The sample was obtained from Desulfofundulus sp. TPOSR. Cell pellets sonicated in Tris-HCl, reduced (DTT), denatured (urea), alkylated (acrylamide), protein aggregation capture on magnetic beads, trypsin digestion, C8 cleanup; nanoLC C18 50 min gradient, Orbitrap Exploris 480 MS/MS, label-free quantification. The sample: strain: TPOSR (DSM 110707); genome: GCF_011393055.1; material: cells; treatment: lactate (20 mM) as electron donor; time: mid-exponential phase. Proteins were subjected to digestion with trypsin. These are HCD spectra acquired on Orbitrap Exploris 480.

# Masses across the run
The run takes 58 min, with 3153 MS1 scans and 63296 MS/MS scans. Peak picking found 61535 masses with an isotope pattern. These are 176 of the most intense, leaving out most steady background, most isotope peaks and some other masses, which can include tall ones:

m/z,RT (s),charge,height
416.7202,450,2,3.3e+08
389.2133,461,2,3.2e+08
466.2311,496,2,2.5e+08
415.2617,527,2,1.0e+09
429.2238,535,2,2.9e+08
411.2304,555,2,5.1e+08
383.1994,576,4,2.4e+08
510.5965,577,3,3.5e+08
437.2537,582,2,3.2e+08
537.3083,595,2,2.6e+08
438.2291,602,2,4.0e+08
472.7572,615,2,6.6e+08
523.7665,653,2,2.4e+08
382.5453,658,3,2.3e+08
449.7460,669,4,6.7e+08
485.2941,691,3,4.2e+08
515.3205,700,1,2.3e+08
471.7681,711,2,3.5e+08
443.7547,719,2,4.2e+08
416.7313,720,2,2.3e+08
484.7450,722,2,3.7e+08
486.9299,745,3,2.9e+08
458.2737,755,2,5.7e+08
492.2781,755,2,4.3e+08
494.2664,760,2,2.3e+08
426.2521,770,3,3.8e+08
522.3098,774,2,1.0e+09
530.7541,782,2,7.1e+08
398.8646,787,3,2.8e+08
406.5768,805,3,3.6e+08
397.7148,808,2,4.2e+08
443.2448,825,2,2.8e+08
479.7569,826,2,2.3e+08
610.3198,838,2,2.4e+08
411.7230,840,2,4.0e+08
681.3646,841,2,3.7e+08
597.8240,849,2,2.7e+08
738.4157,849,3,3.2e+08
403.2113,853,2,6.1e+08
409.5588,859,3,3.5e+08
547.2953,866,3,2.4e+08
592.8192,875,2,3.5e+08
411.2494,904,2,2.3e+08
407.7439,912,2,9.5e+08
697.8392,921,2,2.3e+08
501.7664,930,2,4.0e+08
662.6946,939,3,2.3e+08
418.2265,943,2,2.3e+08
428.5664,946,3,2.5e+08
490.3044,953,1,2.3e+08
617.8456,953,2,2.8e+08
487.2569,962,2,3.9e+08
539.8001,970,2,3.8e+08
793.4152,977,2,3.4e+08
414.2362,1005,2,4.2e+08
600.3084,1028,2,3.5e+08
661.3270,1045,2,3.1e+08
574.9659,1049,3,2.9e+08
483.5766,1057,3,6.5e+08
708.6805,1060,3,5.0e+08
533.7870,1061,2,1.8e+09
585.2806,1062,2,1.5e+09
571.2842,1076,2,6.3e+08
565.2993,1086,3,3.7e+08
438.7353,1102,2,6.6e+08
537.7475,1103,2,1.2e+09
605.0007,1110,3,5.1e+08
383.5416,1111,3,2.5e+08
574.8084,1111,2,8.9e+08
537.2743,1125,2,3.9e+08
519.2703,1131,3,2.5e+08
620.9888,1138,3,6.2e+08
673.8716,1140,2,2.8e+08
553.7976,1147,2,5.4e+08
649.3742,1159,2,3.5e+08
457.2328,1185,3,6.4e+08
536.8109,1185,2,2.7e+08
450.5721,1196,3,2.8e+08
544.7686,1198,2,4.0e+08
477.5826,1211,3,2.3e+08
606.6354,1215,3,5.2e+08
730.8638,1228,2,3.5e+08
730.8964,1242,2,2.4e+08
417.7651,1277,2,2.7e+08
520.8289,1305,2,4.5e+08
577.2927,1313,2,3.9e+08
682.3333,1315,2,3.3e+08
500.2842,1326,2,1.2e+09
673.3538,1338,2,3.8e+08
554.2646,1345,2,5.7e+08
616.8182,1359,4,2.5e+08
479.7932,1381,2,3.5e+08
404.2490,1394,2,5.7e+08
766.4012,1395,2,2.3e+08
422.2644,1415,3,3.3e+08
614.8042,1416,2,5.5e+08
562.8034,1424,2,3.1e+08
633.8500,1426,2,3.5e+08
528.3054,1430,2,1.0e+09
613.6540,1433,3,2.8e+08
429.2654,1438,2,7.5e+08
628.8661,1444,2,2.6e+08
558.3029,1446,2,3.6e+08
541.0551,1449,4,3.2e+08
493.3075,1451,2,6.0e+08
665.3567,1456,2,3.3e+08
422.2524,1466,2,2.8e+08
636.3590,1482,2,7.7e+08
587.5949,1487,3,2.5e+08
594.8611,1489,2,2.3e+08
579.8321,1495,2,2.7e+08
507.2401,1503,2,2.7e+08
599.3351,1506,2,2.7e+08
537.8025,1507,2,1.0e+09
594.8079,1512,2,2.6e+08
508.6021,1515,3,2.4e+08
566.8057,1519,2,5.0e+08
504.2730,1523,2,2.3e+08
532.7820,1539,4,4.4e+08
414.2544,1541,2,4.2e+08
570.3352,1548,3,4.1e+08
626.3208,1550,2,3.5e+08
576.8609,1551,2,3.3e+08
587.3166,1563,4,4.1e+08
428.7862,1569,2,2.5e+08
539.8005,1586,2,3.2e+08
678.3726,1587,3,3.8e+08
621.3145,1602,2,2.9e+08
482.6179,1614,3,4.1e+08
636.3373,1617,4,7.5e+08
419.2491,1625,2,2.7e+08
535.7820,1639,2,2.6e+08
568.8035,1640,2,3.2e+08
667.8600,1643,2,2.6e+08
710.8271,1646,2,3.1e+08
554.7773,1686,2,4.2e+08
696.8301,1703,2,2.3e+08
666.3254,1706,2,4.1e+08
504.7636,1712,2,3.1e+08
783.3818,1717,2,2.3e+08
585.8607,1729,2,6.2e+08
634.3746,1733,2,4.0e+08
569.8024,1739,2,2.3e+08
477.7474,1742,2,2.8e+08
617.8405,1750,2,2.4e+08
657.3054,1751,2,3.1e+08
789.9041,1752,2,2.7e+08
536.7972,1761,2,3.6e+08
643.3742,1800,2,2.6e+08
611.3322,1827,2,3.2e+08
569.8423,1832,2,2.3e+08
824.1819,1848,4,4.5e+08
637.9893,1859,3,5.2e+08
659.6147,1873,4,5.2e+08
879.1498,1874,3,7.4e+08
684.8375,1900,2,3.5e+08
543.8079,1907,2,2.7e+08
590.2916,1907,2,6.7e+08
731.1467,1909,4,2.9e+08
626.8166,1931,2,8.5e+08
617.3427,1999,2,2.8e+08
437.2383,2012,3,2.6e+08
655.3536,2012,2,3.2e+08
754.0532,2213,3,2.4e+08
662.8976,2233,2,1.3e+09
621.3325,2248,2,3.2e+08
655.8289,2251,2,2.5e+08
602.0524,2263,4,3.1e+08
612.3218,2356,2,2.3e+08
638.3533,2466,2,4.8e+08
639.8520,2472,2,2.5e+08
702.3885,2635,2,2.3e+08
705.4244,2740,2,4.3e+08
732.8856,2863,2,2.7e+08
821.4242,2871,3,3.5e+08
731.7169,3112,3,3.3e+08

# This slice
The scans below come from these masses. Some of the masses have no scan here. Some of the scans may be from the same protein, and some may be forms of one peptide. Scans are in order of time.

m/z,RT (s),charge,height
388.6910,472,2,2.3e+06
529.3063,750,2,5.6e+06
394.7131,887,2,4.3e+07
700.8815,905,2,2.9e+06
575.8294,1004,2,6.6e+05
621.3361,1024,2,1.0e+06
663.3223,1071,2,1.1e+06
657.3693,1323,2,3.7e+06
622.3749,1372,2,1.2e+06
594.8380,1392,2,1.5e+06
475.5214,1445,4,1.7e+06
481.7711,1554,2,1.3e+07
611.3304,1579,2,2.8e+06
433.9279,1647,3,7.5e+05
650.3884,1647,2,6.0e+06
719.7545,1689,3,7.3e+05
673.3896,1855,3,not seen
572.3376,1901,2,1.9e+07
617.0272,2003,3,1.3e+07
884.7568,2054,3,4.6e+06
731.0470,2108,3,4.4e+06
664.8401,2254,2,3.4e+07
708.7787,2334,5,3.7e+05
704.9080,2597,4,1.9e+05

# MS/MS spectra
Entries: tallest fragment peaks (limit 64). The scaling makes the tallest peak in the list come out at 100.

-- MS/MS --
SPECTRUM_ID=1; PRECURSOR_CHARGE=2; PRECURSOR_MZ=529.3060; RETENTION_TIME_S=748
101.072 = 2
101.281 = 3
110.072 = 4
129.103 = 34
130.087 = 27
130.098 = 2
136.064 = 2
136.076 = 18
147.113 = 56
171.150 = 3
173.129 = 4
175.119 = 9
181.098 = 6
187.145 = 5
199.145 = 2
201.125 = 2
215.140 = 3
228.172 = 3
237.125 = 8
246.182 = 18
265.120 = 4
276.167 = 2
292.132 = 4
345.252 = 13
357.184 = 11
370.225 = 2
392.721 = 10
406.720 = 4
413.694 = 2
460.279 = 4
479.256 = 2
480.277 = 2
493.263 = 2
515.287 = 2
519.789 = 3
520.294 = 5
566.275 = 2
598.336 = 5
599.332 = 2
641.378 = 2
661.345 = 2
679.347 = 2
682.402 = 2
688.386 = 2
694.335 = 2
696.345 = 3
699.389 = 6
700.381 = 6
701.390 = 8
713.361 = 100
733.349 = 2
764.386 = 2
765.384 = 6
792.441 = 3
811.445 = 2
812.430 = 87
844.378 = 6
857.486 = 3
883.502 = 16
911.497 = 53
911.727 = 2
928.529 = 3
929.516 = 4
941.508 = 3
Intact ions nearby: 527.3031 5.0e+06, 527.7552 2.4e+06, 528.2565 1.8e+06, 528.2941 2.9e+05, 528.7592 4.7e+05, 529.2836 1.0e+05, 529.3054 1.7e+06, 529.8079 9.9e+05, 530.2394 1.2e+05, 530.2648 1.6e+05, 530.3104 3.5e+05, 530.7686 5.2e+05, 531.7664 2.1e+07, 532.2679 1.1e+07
Possible peptides:
  VNRVEDVVK, probability 99%
Protein: Polyribonucleotide nucleotidyltransferase (pnp, A0A1M6B5I4, Desulfofundulus thermosubterraneus)
Labelled peaks: y1-H2O = 129.103, y1-NH3 = 130.087, y1 = 147.113, int VV-CO = 171.150, int VV = 199.145, y2-H2O = 228.172, y2 = 246.182, y3 = 345.252, b6 2+ = 357.184, b3 = 370.225, b7 2+ = 406.720, y4 = 460.279, b5 = 598.336, y6 = 688.386, b6 = 713.361, b7 = 812.430, a8 = 883.502, b8 = 911.497, y8-NH3 = 941.508

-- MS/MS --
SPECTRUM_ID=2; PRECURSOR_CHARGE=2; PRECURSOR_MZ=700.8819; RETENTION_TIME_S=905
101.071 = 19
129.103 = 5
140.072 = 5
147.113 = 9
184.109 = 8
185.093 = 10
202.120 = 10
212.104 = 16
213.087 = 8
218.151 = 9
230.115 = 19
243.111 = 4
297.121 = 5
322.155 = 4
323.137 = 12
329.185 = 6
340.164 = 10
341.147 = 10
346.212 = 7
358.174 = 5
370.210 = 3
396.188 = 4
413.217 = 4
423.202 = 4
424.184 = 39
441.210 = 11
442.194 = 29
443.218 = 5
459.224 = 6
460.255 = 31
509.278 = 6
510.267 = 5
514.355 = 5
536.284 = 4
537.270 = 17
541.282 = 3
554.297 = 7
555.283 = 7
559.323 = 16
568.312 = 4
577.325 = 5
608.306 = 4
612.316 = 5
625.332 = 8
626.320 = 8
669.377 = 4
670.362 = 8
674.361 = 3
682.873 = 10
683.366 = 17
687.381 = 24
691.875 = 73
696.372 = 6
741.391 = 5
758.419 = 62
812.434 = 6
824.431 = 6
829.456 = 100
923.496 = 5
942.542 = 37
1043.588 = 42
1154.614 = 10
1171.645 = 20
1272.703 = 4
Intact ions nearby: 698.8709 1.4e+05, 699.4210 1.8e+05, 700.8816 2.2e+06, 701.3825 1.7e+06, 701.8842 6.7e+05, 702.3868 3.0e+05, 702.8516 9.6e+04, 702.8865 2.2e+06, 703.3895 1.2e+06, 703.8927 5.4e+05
Possible peptides:
  QTQTLAAQVNQAK, probability 99%
Protein: Uncharacterized conserved protein YlxW, UPF0749 family (SAMN02745219_00642, A0A1M6CE50, Desulfofundulus thermosubterraneus)
Labelled peaks: a1 = 101.071, y1-H2O = 129.103, y1 = 147.113, a2 = 202.120, b2-H2O = 212.104, b2-NH3 = 213.087, y2 = 218.151, b2 = 230.115, int NQ = 243.111, y3-NH3 = 329.185, b3-H2O = 340.164, b3-NH3 = 341.147, y3 = 346.212, b3 = 358.174, int AAQV = 370.210, int AQVN = 413.217, b4-H2O = 441.210, b4-NH3 = 442.194, b4 = 459.224, y4 = 460.255, b5-H2O = 554.297, b5-NH3 = 555.283, y5 = 559.323, y11-H2O 2+ = 577.325, b6-H2O = 625.332, b6-NH3 = 626.320, y6-NH3 = 670.362, y6 = 687.381, p-H2O 2+ = 691.875, b7-H2O = 696.372, y7-NH3 = 741.391, y7 = 758.419, y8-NH3 = 812.434, b8-H2O = 824.431, y8 = 829.456, b9-H2O = 923.496, y9 = 942.542, y10 = 1043.588, y11-NH3 = 1154.614, y11 = 1171.645, y12 = 1272.703

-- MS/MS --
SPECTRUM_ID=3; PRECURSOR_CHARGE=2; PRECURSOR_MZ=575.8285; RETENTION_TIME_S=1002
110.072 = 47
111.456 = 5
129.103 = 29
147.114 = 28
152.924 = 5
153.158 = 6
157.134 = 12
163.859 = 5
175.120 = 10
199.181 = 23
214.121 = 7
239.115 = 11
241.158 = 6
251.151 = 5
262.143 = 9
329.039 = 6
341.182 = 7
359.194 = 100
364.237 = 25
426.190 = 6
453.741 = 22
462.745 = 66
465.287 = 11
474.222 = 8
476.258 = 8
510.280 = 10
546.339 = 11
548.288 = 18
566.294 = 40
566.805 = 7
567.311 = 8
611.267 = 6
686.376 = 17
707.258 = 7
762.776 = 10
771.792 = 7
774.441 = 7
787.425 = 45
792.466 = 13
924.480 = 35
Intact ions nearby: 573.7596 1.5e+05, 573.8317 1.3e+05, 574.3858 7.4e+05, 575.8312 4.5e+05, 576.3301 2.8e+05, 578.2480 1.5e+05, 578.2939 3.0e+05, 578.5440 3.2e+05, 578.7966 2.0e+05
Possible peptides:
  IIHTVIDPDK, probability 70%
  ILHTVIDPDK, probability 30%
Protein: Polyribonucleotide nucleotidyltransferase (pnp, A0A1M6B5I4, Desulfofundulus thermosubterraneus)
Labelled peaks for the first candidate: imm. H = 110.072, y1-H2O = 129.103, y1 = 147.114, a2 = 199.181, int HT = 239.115, int IH = 251.151, y2 = 262.143, y3-H2O = 341.182, y3 = 359.194, b3 = 364.237, y8-H2O 2+ = 453.741, y8 2+ = 462.745, b4 = 465.287, y4 = 474.222, y9-H2O 2+ = 510.280, b5-H2O = 546.339, p-NH3 2+ = 567.311, y6 = 686.376, y7 = 787.425, b7 = 792.466, y8 = 924.480

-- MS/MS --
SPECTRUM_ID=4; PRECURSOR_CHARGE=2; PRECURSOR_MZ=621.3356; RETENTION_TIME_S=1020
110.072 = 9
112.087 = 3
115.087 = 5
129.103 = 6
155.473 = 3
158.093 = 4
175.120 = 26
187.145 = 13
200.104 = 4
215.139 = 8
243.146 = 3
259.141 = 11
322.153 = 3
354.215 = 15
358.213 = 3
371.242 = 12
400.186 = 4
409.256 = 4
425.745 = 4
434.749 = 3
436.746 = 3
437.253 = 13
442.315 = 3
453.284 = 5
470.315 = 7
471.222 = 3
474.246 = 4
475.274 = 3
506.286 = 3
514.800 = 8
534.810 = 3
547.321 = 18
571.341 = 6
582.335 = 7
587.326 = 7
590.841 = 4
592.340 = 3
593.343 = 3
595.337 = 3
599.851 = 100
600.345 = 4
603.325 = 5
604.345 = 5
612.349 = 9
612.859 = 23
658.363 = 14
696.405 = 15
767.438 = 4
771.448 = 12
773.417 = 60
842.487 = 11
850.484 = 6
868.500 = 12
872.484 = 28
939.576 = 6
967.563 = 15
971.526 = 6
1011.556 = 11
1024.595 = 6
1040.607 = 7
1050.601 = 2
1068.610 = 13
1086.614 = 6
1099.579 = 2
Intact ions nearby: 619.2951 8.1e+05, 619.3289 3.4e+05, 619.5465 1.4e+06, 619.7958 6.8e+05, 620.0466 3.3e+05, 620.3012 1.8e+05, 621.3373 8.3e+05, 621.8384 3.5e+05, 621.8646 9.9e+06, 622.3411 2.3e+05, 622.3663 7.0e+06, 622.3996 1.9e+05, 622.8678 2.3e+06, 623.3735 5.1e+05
Possible peptides:
  AAGAEAIAINGQR, probability 99%
Protein: Uncharacterized conserved protein YlxW, UPF0749 family (SAMN02745219_00642, A0A1M6CE50, Desulfofundulus thermosubterraneus)
Labelled peaks: imm. R-NH3 = 112.087, a2 = 115.087, y1-NH3 = 158.093, y1 = 175.120, b3 = 200.104, b5 = 400.186, b6 = 471.222, y4 = 474.246, y5 = 587.326, y6 = 658.363, y7 = 771.448, y8 = 842.487, y9 = 971.526, y11 = 1099.579
Probably mixed in: TLRVPEATVTR [z=2] - b2 = 215.139, b3 = 371.242, y5 = 547.321, b6 = 696.405, y7 = 773.417, y8 = 872.484, b9 = 967.563, b10 = 1068.610

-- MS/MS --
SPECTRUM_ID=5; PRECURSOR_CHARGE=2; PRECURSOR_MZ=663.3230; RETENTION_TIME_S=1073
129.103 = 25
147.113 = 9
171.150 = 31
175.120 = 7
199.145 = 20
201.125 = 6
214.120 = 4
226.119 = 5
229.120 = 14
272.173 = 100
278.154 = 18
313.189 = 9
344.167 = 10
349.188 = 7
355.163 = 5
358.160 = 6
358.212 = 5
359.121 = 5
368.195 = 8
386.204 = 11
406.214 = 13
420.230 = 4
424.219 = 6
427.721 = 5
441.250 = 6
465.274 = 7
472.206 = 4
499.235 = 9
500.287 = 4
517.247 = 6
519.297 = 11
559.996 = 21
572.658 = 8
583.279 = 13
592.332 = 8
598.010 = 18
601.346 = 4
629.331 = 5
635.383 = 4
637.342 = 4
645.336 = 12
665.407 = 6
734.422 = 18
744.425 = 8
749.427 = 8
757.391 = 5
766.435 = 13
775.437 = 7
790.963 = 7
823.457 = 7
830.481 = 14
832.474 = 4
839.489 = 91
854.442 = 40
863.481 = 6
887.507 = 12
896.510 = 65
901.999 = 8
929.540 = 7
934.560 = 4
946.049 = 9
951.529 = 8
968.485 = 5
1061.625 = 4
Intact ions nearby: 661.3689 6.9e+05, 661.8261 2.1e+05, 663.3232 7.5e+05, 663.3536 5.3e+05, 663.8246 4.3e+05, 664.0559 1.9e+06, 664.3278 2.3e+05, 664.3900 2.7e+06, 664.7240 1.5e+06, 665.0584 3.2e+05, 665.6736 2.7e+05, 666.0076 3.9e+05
Possible peptides:
  LDENPQEIDPR, probability 99%
Protein: Fructose-bisphosphate aldolase, class II (SAMN02745219_02846, A0A1M6KCB1, Desulfofundulus thermosubterraneus)
Labelled peaks: y1 = 175.120, a2 = 201.125, b2 = 229.120, y2 = 272.173, int PQE = 355.163, b3 = 358.160, int DEN = 359.121, y7 2+ = 427.721, b4 = 472.206, y4 = 500.287, int PQEID = 583.279, y5 = 629.331, y6 = 757.391, y7 = 854.442, y8 = 968.485

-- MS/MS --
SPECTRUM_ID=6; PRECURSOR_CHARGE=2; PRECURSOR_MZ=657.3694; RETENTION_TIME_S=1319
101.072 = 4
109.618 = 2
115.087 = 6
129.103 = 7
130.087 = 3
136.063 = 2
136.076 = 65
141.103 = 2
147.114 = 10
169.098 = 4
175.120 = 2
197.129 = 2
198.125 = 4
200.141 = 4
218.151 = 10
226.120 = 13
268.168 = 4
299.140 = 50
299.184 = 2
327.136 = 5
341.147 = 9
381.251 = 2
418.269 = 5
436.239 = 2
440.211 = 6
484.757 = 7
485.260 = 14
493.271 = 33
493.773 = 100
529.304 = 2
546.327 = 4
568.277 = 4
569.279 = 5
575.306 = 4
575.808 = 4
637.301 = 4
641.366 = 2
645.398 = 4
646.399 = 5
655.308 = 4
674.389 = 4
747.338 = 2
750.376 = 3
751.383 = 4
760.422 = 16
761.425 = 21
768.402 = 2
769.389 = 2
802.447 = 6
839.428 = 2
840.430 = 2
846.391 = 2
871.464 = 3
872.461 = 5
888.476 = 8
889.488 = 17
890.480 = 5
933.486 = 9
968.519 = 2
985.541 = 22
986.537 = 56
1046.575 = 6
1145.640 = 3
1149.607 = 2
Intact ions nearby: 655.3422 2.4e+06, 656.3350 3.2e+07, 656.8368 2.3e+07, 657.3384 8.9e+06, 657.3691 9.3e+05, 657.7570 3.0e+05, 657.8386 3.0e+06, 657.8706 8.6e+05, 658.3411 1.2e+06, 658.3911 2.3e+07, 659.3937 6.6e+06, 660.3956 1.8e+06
Possible peptides:
  APVIMQASQGAIK, probability 85%
Protein: Fructose-bisphosphate aldolase, class II (SAMN02745219_02846, A0A1M6KCB1, Desulfofundulus thermosubterraneus)
Labelled peaks: imm. Q = 101.072, y1-H2O = 129.103, y1-NH3 = 130.087, a2 = 141.103, y1 = 147.114, b2 = 169.098, b3 = 268.168, b4 = 381.251, y7 = 674.389, y8 = 802.447, y9 = 933.486, y10 = 1046.575, y11 = 1145.640, b12-H2O = 1149.607
Probably mixed in: YYPQDVQSIAK [z=2] - y2 = 218.151, b2 = 327.136, y4 = 418.269, y5 = 546.327, y6 = 645.398, y7 = 760.422, y9 = 985.541

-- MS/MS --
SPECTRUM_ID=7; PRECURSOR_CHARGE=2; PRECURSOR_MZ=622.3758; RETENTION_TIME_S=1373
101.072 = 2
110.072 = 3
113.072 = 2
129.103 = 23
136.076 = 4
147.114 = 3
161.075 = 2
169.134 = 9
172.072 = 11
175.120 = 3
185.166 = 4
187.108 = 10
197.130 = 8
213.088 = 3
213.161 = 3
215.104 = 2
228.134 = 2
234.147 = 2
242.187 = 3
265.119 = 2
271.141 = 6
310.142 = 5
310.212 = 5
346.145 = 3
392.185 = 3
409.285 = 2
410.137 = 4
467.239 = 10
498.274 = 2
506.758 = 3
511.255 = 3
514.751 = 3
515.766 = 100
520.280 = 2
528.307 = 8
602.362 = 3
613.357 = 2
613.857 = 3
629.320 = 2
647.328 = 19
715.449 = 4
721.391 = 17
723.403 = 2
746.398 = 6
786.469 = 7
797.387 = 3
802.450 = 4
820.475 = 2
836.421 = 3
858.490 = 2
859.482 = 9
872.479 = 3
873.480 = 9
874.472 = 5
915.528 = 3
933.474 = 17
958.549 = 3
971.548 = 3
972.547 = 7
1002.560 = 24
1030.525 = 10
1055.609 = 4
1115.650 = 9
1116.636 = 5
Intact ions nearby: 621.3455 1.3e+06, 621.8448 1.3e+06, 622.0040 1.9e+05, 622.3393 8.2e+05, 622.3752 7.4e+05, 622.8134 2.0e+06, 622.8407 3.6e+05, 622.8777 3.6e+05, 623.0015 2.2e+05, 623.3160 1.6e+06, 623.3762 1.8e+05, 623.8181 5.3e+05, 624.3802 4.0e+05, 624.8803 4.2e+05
Possible peptides:
  KLSEALNVTLR, probability 90%
Protein: Predicted transcription factor, homolog of eukaryotic MBF1 (SAMN02745219_02118, A0A1M6HVD3, Desulfofundulus thermosubterraneus)
Labelled peaks: y1 = 175.120, b2 = 242.187, y5 = 602.362, p-NH3 2+ = 613.857, y6 = 715.449, y8 = 915.528, y9 = 1002.560, y10 = 1115.650
Probably mixed in: DVPPDPIYNSK [z=2] - y1 = 147.114, b2 = 215.104, y2 = 234.147, y4 = 511.255, y6 = 721.391, y7 = 836.421, y8 = 933.474, y9 = 1030.525

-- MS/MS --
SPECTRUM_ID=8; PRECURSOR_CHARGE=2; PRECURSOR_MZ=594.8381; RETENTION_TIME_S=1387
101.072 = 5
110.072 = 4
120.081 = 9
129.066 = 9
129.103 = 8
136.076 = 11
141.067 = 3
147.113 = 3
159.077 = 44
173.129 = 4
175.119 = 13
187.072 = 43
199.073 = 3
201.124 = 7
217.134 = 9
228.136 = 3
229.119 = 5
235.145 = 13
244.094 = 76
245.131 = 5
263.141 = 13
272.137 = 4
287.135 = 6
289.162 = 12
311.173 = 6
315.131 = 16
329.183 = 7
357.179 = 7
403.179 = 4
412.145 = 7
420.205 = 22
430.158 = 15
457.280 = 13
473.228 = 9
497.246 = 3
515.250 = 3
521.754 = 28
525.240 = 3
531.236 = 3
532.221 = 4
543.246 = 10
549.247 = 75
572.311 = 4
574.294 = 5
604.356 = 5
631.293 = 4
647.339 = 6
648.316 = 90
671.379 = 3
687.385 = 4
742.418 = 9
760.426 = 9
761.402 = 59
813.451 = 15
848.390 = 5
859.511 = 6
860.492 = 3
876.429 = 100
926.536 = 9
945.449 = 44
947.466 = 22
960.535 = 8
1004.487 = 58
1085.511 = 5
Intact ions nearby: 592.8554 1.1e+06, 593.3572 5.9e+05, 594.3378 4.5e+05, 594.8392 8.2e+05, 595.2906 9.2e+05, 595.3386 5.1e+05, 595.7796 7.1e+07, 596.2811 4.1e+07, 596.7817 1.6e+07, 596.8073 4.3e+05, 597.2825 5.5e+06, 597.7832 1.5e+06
Possible peptides:
  VYIAAVDPAAAK, probability 90%
Protein: Polyribonucleotide nucleotidyltransferase (pnp, A0A1M6B5I4, Desulfofundulus thermosubterraneus)
Labelled peaks: y1-H2O = 129.103, imm. Y = 136.076, y1 = 147.113, y2-NH3 = 201.124, a2 = 235.145, b2-H2O = 245.131, b2 = 263.141, y5 = 457.280, y6 = 572.311, y7 = 671.379, y8 = 742.418, y9 = 813.451, y10 = 926.536
Probably mixed in: DAGADLVEMNR [z=2] - y1 = 175.119, b2 = 187.072, b3 = 244.094, y2 = 289.162, b4 = 315.131, y3 = 420.205, b5 = 430.158, b6 = 543.246, y4 = 549.247, y5 = 648.316, y6 = 761.402, y7 = 876.429, y8 = 947.466, y9 = 1004.487

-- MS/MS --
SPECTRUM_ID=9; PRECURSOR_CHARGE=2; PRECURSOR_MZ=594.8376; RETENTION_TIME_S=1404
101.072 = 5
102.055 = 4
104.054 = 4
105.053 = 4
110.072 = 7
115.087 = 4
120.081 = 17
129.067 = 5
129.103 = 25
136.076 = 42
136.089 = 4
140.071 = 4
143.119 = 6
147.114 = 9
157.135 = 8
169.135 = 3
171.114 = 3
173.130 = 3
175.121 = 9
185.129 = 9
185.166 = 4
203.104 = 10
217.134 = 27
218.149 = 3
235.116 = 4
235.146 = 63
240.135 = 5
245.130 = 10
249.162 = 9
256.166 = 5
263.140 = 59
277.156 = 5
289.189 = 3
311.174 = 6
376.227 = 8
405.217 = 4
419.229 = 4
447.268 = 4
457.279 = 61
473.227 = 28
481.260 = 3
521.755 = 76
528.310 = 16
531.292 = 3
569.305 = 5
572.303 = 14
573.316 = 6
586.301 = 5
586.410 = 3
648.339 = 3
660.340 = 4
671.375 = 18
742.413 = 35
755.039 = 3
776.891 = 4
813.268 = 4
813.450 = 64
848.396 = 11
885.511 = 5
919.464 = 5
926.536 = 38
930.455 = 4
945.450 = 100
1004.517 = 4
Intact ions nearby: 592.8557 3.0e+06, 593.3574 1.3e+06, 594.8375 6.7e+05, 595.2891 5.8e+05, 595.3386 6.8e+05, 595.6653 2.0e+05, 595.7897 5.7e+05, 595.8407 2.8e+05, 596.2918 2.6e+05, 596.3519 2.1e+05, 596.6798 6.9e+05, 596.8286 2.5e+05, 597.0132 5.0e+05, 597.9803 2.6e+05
The same precursor as scan 8 and at about the same time. Recurring here: that scan's b2, y1, y5, y6, y7, y8, y9 and y10.
Possible peptides:
  VYIAAVDPAAAK, probability 99%
Protein: Polyribonucleotide nucleotidyltransferase (pnp, A0A1M6B5I4, Desulfofundulus thermosubterraneus)
Labelled peaks: y1-H2O = 129.103, imm. Y = 136.076, int AV-CO = 143.119, y1 = 147.114, int IA-CO = 157.135, int AV = 171.114, int IA = 185.129, y2 = 218.149, a2 = 235.146, int PAA = 240.135, b2-H2O = 245.130, int YI-CO = 249.162, int IAA = 256.166, b2 = 263.140, int YI = 277.156, y3 = 289.189, int PAAA = 311.174, b3 = 376.227, int YIAA = 419.229, y5 = 457.279, y6 = 572.303, y7 = 671.375, y8 = 742.413, y9 = 813.450, y10 = 926.536

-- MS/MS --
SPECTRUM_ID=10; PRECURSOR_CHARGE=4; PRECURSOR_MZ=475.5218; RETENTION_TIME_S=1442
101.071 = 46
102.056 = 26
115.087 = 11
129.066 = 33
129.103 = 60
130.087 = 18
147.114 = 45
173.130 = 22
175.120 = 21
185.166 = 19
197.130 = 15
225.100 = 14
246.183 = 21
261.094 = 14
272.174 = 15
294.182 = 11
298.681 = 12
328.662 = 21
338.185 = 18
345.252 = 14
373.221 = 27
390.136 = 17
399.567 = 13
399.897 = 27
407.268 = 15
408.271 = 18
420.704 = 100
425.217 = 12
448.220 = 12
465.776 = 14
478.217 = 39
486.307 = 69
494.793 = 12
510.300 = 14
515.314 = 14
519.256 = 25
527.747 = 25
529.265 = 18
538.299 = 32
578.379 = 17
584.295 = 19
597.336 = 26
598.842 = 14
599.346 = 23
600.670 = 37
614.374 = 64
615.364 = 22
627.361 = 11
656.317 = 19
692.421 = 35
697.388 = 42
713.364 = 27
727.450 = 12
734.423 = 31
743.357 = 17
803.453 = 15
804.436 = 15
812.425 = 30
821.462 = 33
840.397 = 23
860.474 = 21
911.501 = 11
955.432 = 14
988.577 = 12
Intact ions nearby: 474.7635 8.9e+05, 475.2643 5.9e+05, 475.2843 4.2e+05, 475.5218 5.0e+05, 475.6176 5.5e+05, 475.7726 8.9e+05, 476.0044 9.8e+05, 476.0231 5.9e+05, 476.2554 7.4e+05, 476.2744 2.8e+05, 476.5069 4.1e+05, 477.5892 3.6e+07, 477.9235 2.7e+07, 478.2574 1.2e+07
Relative to scan 1, this peptide measures about 841.46 Da heavier. Shared peaks include that scan's b6, b7, b8, y1, y2 and y3.
Possible peptides:
  VNRVEDVVKEGDTIVVK, probability 99%
Protein: Polyribonucleotide nucleotidyltransferase (pnp, A0A1M6B5I4, Desulfofundulus thermosubterraneus)
Labelled peaks: imm. E = 102.056, y1-H2O = 129.103, y1-NH3 = 130.087, y1 = 147.114, y3 2+ = 173.130, y2 = 246.183, y3 = 345.252, y9 2+ = 494.793, y16 3+ = 600.670, b6 = 713.364, b7 = 812.425, y8 = 860.474, b8 = 911.501, y9 = 988.577
Probably mixed in: SLSHLPVIVDPSHATGDR [z=4] - y1 = 175.120, b4 = 425.217, y4 = 448.220, y5 = 519.256, b5 = 538.299, y6 = 656.317, b7 = 734.423, y8 = 840.397, y9 = 955.432

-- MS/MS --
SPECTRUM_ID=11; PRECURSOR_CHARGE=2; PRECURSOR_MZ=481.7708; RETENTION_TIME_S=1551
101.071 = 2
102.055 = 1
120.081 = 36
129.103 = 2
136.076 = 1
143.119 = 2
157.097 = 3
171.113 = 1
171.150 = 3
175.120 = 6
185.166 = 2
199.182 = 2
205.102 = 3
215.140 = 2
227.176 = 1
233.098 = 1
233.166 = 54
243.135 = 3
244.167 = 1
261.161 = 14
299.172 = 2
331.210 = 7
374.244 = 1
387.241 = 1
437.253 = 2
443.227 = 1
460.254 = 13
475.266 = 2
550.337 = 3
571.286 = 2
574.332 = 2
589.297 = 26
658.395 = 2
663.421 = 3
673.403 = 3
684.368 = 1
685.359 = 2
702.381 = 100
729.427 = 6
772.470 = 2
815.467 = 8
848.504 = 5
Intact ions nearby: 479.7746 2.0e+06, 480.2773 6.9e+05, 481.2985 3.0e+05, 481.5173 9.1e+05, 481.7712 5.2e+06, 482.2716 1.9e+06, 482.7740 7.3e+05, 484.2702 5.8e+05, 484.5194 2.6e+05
Possible peptides:
  FILEEGVR, probability 99%
Protein: Polyribonucleotide nucleotidyltransferase (pnp, A0A1M6B5I4, Desulfofundulus thermosubterraneus)
Labelled peaks: imm. E = 102.055, imm. F = 120.081, int GV-CO = 129.103, int GV = 157.097, y1 = 175.120, int IL-CO = 199.182, int LE-CO = 215.140, int IL = 227.176, a2 = 233.166, int LE = 243.135, b2 = 261.161, y3 = 331.210, b3 = 374.244, y4-NH3 = 443.227, y4 = 460.254, y5-H2O = 571.286, y5 = 589.297, y6-H2O = 684.368, y6-NH3 = 685.359, y6 = 702.381, y7 = 815.467
Probably mixed in: IGQILYVR [z=2] - b2 = 171.113, b3 = 299.172, y3 = 437.253, y4 = 550.337, y5 = 663.421, y7 = 848.504

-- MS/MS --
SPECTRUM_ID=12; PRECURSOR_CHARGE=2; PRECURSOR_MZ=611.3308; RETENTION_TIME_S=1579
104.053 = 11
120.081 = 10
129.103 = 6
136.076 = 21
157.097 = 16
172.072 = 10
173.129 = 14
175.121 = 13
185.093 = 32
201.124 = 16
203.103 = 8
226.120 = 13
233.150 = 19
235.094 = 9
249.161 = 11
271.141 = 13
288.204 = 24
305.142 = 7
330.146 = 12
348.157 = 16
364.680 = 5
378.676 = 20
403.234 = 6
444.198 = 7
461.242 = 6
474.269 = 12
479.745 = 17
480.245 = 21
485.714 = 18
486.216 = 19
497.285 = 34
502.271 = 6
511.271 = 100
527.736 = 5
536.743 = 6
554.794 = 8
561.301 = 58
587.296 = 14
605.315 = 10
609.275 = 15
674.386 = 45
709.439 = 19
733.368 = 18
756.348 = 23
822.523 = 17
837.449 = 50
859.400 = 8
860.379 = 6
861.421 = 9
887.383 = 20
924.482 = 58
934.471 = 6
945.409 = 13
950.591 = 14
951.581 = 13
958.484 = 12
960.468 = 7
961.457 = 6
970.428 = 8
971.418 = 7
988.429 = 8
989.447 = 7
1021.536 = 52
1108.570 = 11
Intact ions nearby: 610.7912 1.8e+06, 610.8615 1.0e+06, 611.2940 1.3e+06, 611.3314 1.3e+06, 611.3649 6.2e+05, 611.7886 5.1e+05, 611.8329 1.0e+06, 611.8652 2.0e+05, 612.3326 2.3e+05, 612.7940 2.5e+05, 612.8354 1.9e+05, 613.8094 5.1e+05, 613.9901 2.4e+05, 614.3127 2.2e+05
Possible peptides:
  ISPSYLSAVER, probability 99%
Protein: Predicted transcription factor, homolog of eukaryotic MBF1 (SAMN02745219_02118, A0A1M6HVD3, Desulfofundulus thermosubterraneus)
Labelled peaks: imm. Y = 136.076, int SP-CO = 157.097, a2 = 173.129, y1 = 175.121, int SP = 185.093, b2 = 201.124, int PSY-H2O = 330.146, int PSY = 348.157, y3 = 403.234, int PSYL = 461.242, y4 = 474.269, y9-H2O 2+ = 502.271, y9 2+ = 511.271, y5 = 561.301, y6 = 674.386, y7 = 837.449, y8 = 924.482, y9 = 1021.536, y10 = 1108.570

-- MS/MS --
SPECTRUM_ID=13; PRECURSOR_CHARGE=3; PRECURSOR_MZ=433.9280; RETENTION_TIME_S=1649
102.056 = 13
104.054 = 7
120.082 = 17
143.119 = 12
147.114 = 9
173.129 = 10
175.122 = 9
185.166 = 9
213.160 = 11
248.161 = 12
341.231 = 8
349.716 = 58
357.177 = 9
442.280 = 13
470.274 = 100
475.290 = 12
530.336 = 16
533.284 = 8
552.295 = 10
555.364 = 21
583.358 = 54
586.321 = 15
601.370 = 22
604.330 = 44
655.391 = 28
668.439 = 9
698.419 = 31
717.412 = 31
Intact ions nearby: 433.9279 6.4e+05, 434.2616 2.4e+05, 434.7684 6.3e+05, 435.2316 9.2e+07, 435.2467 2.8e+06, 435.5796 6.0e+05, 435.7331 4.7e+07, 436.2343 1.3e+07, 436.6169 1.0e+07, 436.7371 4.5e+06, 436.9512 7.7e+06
Possible peptides:
  RALEIIENITK, probability 99%
Protein: Polyribonucleotide nucleotidyltransferase (pnp, A0A1M6B5I4, Desulfofundulus thermosubterraneus)
Labelled peaks: imm. E = 102.056, y1 = 147.114, y2 = 248.161, b3 = 341.231, int IEN = 357.177, a4 = 442.280, b4 = 470.274, y4 = 475.290, a5 = 555.364, b5 = 583.358, y5-H2O = 586.321, y5 = 604.330, y6 = 717.412

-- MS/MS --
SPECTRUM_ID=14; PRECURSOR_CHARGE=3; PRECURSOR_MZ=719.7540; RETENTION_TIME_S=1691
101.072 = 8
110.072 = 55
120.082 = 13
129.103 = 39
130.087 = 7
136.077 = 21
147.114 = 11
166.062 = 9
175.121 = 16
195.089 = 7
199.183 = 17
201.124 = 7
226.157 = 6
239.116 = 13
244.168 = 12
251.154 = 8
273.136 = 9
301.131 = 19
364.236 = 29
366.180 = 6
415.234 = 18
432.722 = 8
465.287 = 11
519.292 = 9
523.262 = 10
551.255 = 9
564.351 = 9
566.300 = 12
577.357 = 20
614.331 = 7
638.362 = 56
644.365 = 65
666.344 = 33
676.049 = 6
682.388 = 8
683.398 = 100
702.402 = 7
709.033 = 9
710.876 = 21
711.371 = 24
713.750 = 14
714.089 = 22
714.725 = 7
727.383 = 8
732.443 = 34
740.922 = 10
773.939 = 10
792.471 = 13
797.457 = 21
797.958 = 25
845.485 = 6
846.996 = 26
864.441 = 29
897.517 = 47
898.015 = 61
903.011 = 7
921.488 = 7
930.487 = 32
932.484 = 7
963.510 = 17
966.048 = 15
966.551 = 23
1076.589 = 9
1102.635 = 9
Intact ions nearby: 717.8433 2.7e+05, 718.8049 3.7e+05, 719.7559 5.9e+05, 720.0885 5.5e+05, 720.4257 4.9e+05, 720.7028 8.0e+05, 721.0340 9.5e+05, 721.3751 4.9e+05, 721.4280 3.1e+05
Possible peptides:
  IIHTVIDPDKIREVIGPGGK, probability 65%
  ILHTVIDPDKIREVIGPGGK, probability 25%
Protein: Polyribonucleotide nucleotidyltransferase (pnp, A0A1M6B5I4, Desulfofundulus thermosubterraneus)
Labelled peaks for the first candidate: imm. H = 110.072, y1-H2O = 129.103, y1-NH3 = 130.087, y1 = 147.114, a2 = 199.183, b3 = 364.236, y5 = 415.234, b4 = 465.287, b5 = 564.351, y11 2+ = 577.357, y18 3+ = 644.365, y13 2+ = 683.398, p-H2O 3+ = 713.750, p-NH3 3+ = 714.089, y14 2+ = 740.922, b7 = 792.471, y15 2+ = 797.457, y15 2+ iso1 = 797.958, y16 2+ = 846.996, y17 2+ = 897.517, y17 2+ iso1 = 898.015, y18 2+ = 966.048, y18 2+ iso1 = 966.551

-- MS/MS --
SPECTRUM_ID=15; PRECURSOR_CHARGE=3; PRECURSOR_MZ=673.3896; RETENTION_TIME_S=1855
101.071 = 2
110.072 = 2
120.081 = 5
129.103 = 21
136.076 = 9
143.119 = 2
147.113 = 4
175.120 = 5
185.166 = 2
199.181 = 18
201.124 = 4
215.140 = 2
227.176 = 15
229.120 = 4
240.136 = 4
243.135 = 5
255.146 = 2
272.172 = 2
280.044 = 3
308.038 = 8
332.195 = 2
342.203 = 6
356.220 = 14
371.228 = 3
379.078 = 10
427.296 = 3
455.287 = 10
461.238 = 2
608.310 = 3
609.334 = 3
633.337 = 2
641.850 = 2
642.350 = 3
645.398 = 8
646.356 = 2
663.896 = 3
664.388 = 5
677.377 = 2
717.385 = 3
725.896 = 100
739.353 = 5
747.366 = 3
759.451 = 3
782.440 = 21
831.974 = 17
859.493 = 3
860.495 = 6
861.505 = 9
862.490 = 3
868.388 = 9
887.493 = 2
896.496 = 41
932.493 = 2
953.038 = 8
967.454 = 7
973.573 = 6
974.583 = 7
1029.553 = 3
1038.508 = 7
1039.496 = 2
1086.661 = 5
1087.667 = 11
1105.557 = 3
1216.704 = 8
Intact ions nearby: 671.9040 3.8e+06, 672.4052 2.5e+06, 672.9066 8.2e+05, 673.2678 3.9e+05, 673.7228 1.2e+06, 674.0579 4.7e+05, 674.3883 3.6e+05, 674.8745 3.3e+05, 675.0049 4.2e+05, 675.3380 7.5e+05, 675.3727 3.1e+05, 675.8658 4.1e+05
Possible peptides:
  ILEVIPAPRPELSPYAPR, probability 99%
Protein: Polyribonucleotide nucleotidyltransferase (pnp, A0A1M6B5I4, Desulfofundulus thermosubterraneus)
Labelled peaks: imm. Y = 136.076, y1 = 175.120, a2 = 199.181, int LS = 201.124, int LE-CO = 215.140, b2 = 227.176, int EV = 229.120, int LE = 243.135, y2-NH3 = 255.146, y2 = 272.172, int LEV = 342.203, b3 = 356.220, a4 = 427.296, b4 = 455.287, y11-NH3 2+ = 633.337, y11 2+ = 641.850, y11 2+ iso1 = 642.350, y12 2+ = 677.377, y13-NH3 2+ = 717.385, y13 2+ = 725.896, y14 2+ = 782.440, y15 2+ = 831.974, y16-H2O 2+ = 887.493, y16 2+ = 896.496, y8 = 932.493, y17 2+ = 953.038, y9 = 1029.553, b10 = 1086.661

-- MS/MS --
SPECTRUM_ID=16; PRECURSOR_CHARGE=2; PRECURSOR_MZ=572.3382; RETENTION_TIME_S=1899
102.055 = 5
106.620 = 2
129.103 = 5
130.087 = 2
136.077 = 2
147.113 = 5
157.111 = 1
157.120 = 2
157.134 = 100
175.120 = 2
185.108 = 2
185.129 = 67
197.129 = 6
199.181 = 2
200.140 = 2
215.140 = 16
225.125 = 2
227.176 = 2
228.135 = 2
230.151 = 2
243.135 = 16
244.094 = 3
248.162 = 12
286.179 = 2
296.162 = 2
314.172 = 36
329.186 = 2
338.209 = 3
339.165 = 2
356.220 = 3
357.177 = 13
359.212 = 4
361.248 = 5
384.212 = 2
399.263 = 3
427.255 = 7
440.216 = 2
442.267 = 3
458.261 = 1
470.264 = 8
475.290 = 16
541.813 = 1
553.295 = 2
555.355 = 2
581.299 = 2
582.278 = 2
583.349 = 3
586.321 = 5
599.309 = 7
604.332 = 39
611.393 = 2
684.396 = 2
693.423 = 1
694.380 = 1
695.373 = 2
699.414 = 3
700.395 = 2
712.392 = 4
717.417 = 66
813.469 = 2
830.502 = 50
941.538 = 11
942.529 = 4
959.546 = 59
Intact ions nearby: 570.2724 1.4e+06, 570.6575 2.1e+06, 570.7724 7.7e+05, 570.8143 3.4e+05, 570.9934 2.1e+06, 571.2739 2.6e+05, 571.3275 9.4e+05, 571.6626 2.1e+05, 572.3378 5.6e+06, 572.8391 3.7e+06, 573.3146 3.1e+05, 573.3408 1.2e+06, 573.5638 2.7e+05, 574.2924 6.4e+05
Compared with scan 13, the neutral mass is about 156.10 Da lighter. The peaks in common include that scan's y1, y2, y4, y5 and y6. Shifted by that mass: scan 13's b3 to 185.129 (b2 here), b4 to 314.172 (b3 here), b5 to 427.255 (b4 here).
Possible peptides:
  ALEIIENITK, probability 99%
Protein: Polyribonucleotide nucleotidyltransferase (pnp, A0A1M6B5I4, Desulfofundulus thermosubterraneus)
Labelled peaks: imm. E = 102.055, y1-H2O = 129.103, y1-NH3 = 130.087, y1 = 147.113, a2 = 157.134, b2 = 185.129, int IT-H2O = 197.129, int II-CO = 199.181, int NI-CO = 200.140, int IT = 215.140, int LE-H2O = 225.125, int II = 227.176, int NI = 228.135, y2-H2O = 230.151, int LE = 243.135, int EN = 244.094, y2 = 248.162, a3 = 286.179, b3-H2O = 296.162, b3 = 314.172, int NIT = 329.186, int LEI-H2O = 338.209, int IEN-H2O = 339.165, int LEI = 356.220, int IEN = 357.177, y6 2+ = 359.212, y3 = 361.248, a4 = 399.263, b4 = 427.255, y4-NH3 = 458.261, int IIEN = 470.264, y4 = 475.290, y5-H2O = 586.321, y5 = 604.332, y6-NH3 = 700.395, y6 = 717.417, y7-NH3 = 813.469, y7 = 830.502, y8-H2O = 941.538, y8 = 959.546

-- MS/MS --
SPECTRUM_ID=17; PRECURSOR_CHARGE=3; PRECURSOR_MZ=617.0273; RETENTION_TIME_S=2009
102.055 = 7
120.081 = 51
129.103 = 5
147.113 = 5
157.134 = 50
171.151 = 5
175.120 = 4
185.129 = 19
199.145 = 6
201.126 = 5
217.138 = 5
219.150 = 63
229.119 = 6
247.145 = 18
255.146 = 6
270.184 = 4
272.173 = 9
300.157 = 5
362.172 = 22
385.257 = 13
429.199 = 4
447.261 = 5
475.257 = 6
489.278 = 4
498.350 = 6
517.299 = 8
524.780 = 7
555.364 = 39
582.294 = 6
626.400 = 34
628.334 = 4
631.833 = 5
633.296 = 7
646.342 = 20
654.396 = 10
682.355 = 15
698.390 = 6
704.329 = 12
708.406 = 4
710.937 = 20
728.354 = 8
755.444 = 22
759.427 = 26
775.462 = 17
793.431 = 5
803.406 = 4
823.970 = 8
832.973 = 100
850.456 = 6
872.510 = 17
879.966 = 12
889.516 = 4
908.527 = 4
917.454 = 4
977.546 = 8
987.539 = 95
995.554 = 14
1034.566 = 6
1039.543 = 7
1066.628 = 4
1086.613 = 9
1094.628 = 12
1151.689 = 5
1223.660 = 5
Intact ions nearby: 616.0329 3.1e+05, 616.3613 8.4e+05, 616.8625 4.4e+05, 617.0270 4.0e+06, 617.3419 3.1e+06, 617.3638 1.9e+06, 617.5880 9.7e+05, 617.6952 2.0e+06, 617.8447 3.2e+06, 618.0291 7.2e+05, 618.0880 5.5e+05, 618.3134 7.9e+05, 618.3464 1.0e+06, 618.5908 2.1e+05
Possible peptides:
  ALN[Deamidated]EIRPISVEAGILPR, probability 99%
Protein: Polyribonucleotide nucleotidyltransferase (pnp, A0A1M6B5I4, Desulfofundulus thermosubterraneus)
Labelled peaks: imm. E = 102.055, a2 = 157.134, y1 = 175.120, b2 = 185.129, int IS = 201.126, int LN[Deamidated] = 229.119, y2-NH3 = 255.146, y2 = 272.173, b3 = 300.157, y3 = 385.257, b4 = 429.199, b9-H2O 2+ = 489.278, y5 = 555.364, y6 = 626.400, y12 2+ = 654.396, b6 = 698.390, y13 2+ = 710.937, y7 = 755.444, y14 2+ = 775.462, y15-H2O 2+ = 823.970, y15 2+ = 832.973, y16 2+ = 889.516, b8 = 908.527, b9-H2O = 977.546, b9 = 995.554, a10 = 1066.628, b10 = 1094.628, y11 = 1151.689, b11 = 1223.660

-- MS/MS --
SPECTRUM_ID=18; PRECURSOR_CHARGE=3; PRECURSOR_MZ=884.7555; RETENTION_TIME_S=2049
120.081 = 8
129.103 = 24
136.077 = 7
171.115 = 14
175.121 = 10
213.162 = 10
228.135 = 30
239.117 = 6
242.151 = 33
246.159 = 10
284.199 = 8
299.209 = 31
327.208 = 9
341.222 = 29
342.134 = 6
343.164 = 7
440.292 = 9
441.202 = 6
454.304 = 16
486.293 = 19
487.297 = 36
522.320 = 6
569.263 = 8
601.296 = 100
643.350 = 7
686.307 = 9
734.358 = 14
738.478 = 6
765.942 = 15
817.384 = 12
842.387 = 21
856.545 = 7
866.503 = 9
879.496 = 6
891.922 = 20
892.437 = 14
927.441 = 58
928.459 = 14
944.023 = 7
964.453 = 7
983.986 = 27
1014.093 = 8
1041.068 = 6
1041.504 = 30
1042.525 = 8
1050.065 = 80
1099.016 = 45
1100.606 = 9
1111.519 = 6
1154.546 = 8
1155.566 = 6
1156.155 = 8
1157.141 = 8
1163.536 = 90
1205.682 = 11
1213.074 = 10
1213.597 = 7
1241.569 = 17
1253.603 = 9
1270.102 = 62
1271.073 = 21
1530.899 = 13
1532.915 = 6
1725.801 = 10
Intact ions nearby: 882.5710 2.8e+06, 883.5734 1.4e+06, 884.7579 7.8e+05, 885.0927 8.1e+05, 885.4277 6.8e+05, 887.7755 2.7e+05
Possible peptides: unassigned

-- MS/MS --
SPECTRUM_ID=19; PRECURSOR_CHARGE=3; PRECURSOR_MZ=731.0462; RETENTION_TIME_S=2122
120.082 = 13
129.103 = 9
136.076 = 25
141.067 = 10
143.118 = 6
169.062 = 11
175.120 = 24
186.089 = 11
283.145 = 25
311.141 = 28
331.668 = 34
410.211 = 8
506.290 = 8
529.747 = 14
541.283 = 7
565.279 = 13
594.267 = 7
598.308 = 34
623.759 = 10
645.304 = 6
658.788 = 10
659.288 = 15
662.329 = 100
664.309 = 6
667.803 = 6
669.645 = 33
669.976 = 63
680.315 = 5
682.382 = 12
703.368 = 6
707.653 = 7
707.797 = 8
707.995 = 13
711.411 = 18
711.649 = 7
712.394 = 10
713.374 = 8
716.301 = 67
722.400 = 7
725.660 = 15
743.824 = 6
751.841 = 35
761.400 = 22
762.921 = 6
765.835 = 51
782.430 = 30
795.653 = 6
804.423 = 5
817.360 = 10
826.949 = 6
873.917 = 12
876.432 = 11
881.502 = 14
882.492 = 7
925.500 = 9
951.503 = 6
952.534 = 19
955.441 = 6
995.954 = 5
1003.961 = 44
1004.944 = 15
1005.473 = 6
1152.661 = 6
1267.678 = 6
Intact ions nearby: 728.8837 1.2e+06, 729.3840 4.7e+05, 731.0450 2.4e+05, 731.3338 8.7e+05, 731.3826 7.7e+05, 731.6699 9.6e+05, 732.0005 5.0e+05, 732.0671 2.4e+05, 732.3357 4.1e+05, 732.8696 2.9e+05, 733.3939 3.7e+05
Possible peptides:
  YFVEQTGVDSLAVAIGTAHGR, probability 99%
Protein: Fructose-bisphosphate aldolase, class II (SAMN02745219_02846, A0A1M6KCB1, Desulfofundulus thermosubterraneus)
Labelled peaks: imm. F = 120.082, imm. Y = 136.076, y1 = 175.120, a2 = 283.145, b2 = 311.141, b3 = 410.211, y5 = 541.283, y6 = 598.308, y15-H2O 2+ = 703.368, y15 2+ = 712.394, y16 2+ = 762.921, y8 = 782.430, y17 2+ = 826.949, y9 = 881.502, y10 = 952.534, y12 = 1152.661, y13 = 1267.678

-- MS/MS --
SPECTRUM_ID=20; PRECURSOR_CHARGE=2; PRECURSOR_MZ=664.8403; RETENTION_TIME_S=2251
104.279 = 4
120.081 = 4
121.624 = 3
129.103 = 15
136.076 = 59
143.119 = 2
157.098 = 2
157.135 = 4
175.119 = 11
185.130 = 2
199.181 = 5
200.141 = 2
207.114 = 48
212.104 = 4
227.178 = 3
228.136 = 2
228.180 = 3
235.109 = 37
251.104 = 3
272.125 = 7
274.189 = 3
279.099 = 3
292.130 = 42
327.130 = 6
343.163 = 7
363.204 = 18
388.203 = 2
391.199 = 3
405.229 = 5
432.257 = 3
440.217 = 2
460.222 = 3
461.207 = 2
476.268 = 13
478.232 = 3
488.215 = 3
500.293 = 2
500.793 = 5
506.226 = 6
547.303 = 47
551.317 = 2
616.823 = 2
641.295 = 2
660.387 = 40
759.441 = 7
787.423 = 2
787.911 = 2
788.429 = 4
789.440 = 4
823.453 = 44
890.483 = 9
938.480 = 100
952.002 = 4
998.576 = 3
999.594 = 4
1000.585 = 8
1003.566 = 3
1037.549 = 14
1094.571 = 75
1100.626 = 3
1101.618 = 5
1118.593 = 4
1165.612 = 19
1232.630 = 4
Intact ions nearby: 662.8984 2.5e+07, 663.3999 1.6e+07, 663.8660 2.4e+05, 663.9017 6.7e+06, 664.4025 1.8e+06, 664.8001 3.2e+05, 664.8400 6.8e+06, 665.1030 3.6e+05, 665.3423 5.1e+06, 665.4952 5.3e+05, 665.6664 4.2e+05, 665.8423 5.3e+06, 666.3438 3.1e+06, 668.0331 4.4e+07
Possible peptides:
  YAGVDYIAAMVR, probability 99%
Protein: Fructose-bisphosphate aldolase, class II (SAMN02745219_02846, A0A1M6KCB1, Desulfofundulus thermosubterraneus)
Labelled peaks: int GV-CO = 129.103, imm. Y = 136.076, int GV = 157.098, int IA-CO = 157.135, y1 = 175.119, int IA = 185.130, a2 = 207.114, int AGV = 228.136, b2 = 235.109, int DY-CO = 251.104, int GVD = 272.125, y2 = 274.189, int DY = 279.099, b3 = 292.130, int AGVD = 343.163, a4 = 363.204, y3-NH3 = 388.203, b4 = 391.199, y3 = 405.229, y4 = 476.268, a5 = 478.232, b5-H2O = 488.215, b5 = 506.226, y5 = 547.303, y6 = 660.387, y7 = 823.453, y8 = 938.480, y9 = 1037.549, y10 = 1094.571, y11 = 1165.612

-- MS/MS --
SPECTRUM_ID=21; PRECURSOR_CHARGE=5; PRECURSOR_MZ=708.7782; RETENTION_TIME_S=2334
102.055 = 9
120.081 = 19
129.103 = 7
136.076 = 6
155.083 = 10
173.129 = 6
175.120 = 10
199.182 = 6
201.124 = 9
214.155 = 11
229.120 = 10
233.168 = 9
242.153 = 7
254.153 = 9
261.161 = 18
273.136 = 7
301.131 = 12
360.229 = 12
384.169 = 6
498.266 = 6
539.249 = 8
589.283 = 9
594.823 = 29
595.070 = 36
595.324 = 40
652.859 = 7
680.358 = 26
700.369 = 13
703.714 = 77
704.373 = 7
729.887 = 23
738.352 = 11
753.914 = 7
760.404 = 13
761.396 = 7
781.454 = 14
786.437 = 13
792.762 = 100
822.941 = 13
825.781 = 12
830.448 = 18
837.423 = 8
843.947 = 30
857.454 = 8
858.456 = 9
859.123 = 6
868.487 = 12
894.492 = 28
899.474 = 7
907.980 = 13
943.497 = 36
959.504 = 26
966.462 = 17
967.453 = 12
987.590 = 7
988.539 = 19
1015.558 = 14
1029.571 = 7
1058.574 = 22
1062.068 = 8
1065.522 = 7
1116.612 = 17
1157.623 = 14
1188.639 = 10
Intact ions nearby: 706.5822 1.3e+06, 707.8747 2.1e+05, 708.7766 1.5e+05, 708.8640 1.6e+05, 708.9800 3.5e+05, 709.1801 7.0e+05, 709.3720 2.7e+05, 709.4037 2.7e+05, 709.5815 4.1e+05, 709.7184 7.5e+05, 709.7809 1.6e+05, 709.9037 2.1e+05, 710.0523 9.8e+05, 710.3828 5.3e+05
Possible peptides:
  VTDFGAFVEVVPGVFGMPGKEGLVHISHLAHHR, probability 90%
Protein: Polyribonucleotide nucleotidyltransferase (pnp, A0A1M6B5I4, Desulfofundulus thermosubterraneus)
Labelled peaks: imm. E = 102.055, imm. F = 120.081, a2 = 173.129, y1 = 175.120, b2 = 201.124, int VPG = 254.153, int PGVFGM = 589.283, y10-H2O 2+ = 594.823, y10-NH3 2+ = 595.324, b7 = 738.352, y21 3+ = 760.404, y22 3+ = 792.762, y23 3+ = 825.781, b8 = 837.423, y7 = 857.454, y7 iso1 = 858.456, y16 2+ = 894.492, b9 = 966.462, y18 2+ = 988.539, y19 2+ = 1062.068, b10 = 1065.522, y22 2+ = 1188.639

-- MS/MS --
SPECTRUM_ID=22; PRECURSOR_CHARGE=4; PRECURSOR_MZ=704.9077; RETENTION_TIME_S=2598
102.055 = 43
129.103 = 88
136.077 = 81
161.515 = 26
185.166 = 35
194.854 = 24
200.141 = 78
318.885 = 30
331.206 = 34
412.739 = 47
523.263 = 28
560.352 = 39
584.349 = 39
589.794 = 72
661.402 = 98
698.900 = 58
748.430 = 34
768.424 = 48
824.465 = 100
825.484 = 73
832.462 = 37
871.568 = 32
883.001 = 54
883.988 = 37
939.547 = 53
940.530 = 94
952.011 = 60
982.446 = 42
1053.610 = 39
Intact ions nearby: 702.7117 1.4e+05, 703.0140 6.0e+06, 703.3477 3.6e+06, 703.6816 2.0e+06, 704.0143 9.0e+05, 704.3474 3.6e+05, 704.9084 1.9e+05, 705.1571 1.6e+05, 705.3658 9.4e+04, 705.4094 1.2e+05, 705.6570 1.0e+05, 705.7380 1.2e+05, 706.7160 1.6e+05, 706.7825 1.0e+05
Possible peptides:
  RALEIIENITKDVVVGEIYTGKVTR, probability 99%
Protein: Polyribonucleotide nucleotidyltransferase (pnp, A0A1M6B5I4, Desulfofundulus thermosubterraneus)
Labelled peaks: imm. E = 102.055, imm. Y = 136.077, y6 2+ = 331.206, y7 2+ = 412.739, y5 = 560.352, b16 3+ = 584.349, y6 = 661.402, b12 2+ = 698.900, b13 2+ = 748.430, y14 2+ = 768.424, y7 = 824.465, b7 = 825.484, y15 2+ = 832.462, y16 2+ = 883.001, y17 2+ = 939.547, b17 2+ = 940.530

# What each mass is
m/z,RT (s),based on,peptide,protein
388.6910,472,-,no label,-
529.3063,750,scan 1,VNRVEDVVK,pnp
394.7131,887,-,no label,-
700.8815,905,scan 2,QTQTLAAQVNQAK,"Uncharacterized conserved protein YlxW, UPF0749 family (A0A1M6CE50)"
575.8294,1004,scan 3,IIHTVIDPDK (I or L uncertain),pnp
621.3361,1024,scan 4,AAGAEAIAINGQR,"Uncharacterized conserved protein YlxW, UPF0749 family (A0A1M6CE50)"
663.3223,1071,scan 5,LDENPQEIDPR,"Fructose-bisphosphate aldolase, class II (A0A1M6KCB1)"
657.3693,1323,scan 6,APVIMQASQGAIK,"Fructose-bisphosphate aldolase, class II (A0A1M6KCB1)"
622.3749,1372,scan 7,KLSEALNVTLR,"Predicted transcription factor, homolog of eukaryotic MBF1 (A0A1M6HVD3)"
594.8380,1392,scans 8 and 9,VYIAAVDPAAAK,pnp
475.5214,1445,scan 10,VNRVEDVVKEGDTIVVK,pnp
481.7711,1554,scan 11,FILEEGVR,pnp
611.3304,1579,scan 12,ISPSYLSAVER,"Predicted transcription factor, homolog of eukaryotic MBF1 (A0A1M6HVD3)"
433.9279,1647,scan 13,RALEIIENITK,pnp
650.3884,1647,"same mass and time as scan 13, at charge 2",RALEIIENITK,pnp
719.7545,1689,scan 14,IIHTVIDPDKIREVIGPGGK (I or L uncertain),pnp
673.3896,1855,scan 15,ILEVIPAPRPELSPYAPR,pnp
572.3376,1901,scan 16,ALEIIENITK,pnp
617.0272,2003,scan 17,ALN[Deamidated]EIRPISVEAGILPR,pnp
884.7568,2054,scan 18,no label,-
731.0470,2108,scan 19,YFVEQTGVDSLAVAIGTAHGR,"Fructose-bisphosphate aldolase, class II (A0A1M6KCB1)"
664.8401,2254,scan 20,YAGVDYIAAMVR,"Fructose-bisphosphate aldolase, class II (A0A1M6KCB1)"
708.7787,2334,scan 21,VTDFGAFVEVVPGVFGMPGKEGLVHISHLAHHR,pnp
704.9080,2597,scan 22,RALEIIENITKDVVVGEIYTGKVTR,pnp

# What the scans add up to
- Scans 1, 3, 8, 9, 10, 11, 13, 14, 15, 16, 17, 21 and 22: 12 peptides of Polyribonucleotide nucleotidyltransferase (pnp, A0A1M6B5I4, Desulfofundulus thermosubterraneus). These scans cover residues 319-326, 331-347, 548-585 and 606-692 of its 731 residues.
- Scans 2 and 4: 2 peptides of Uncharacterized conserved protein YlxW, UPF0749 family (SAMN02745219_00642, A0A1M6CE50, Desulfofundulus thermosubterraneus). These scans cover residues 44-56 and 142-154 of its 243 residues.
- Scans 5, 6, 19 and 20: 4 peptides of Fructose-bisphosphate aldolase, class II (SAMN02745219_02846, A0A1M6KCB1, Desulfofundulus thermosubterraneus). These scans cover residues 43-67, 162-182 and 247-257 of its 286 residues.
- Scans 7 and 12: 2 peptides of Predicted transcription factor, homolog of eukaryotic MBF1 (SAMN02745219_02118, A0A1M6HVD3, Desulfofundulus thermosubterraneus). These scans cover residues 27-37 and 116-126 of its 255 residues.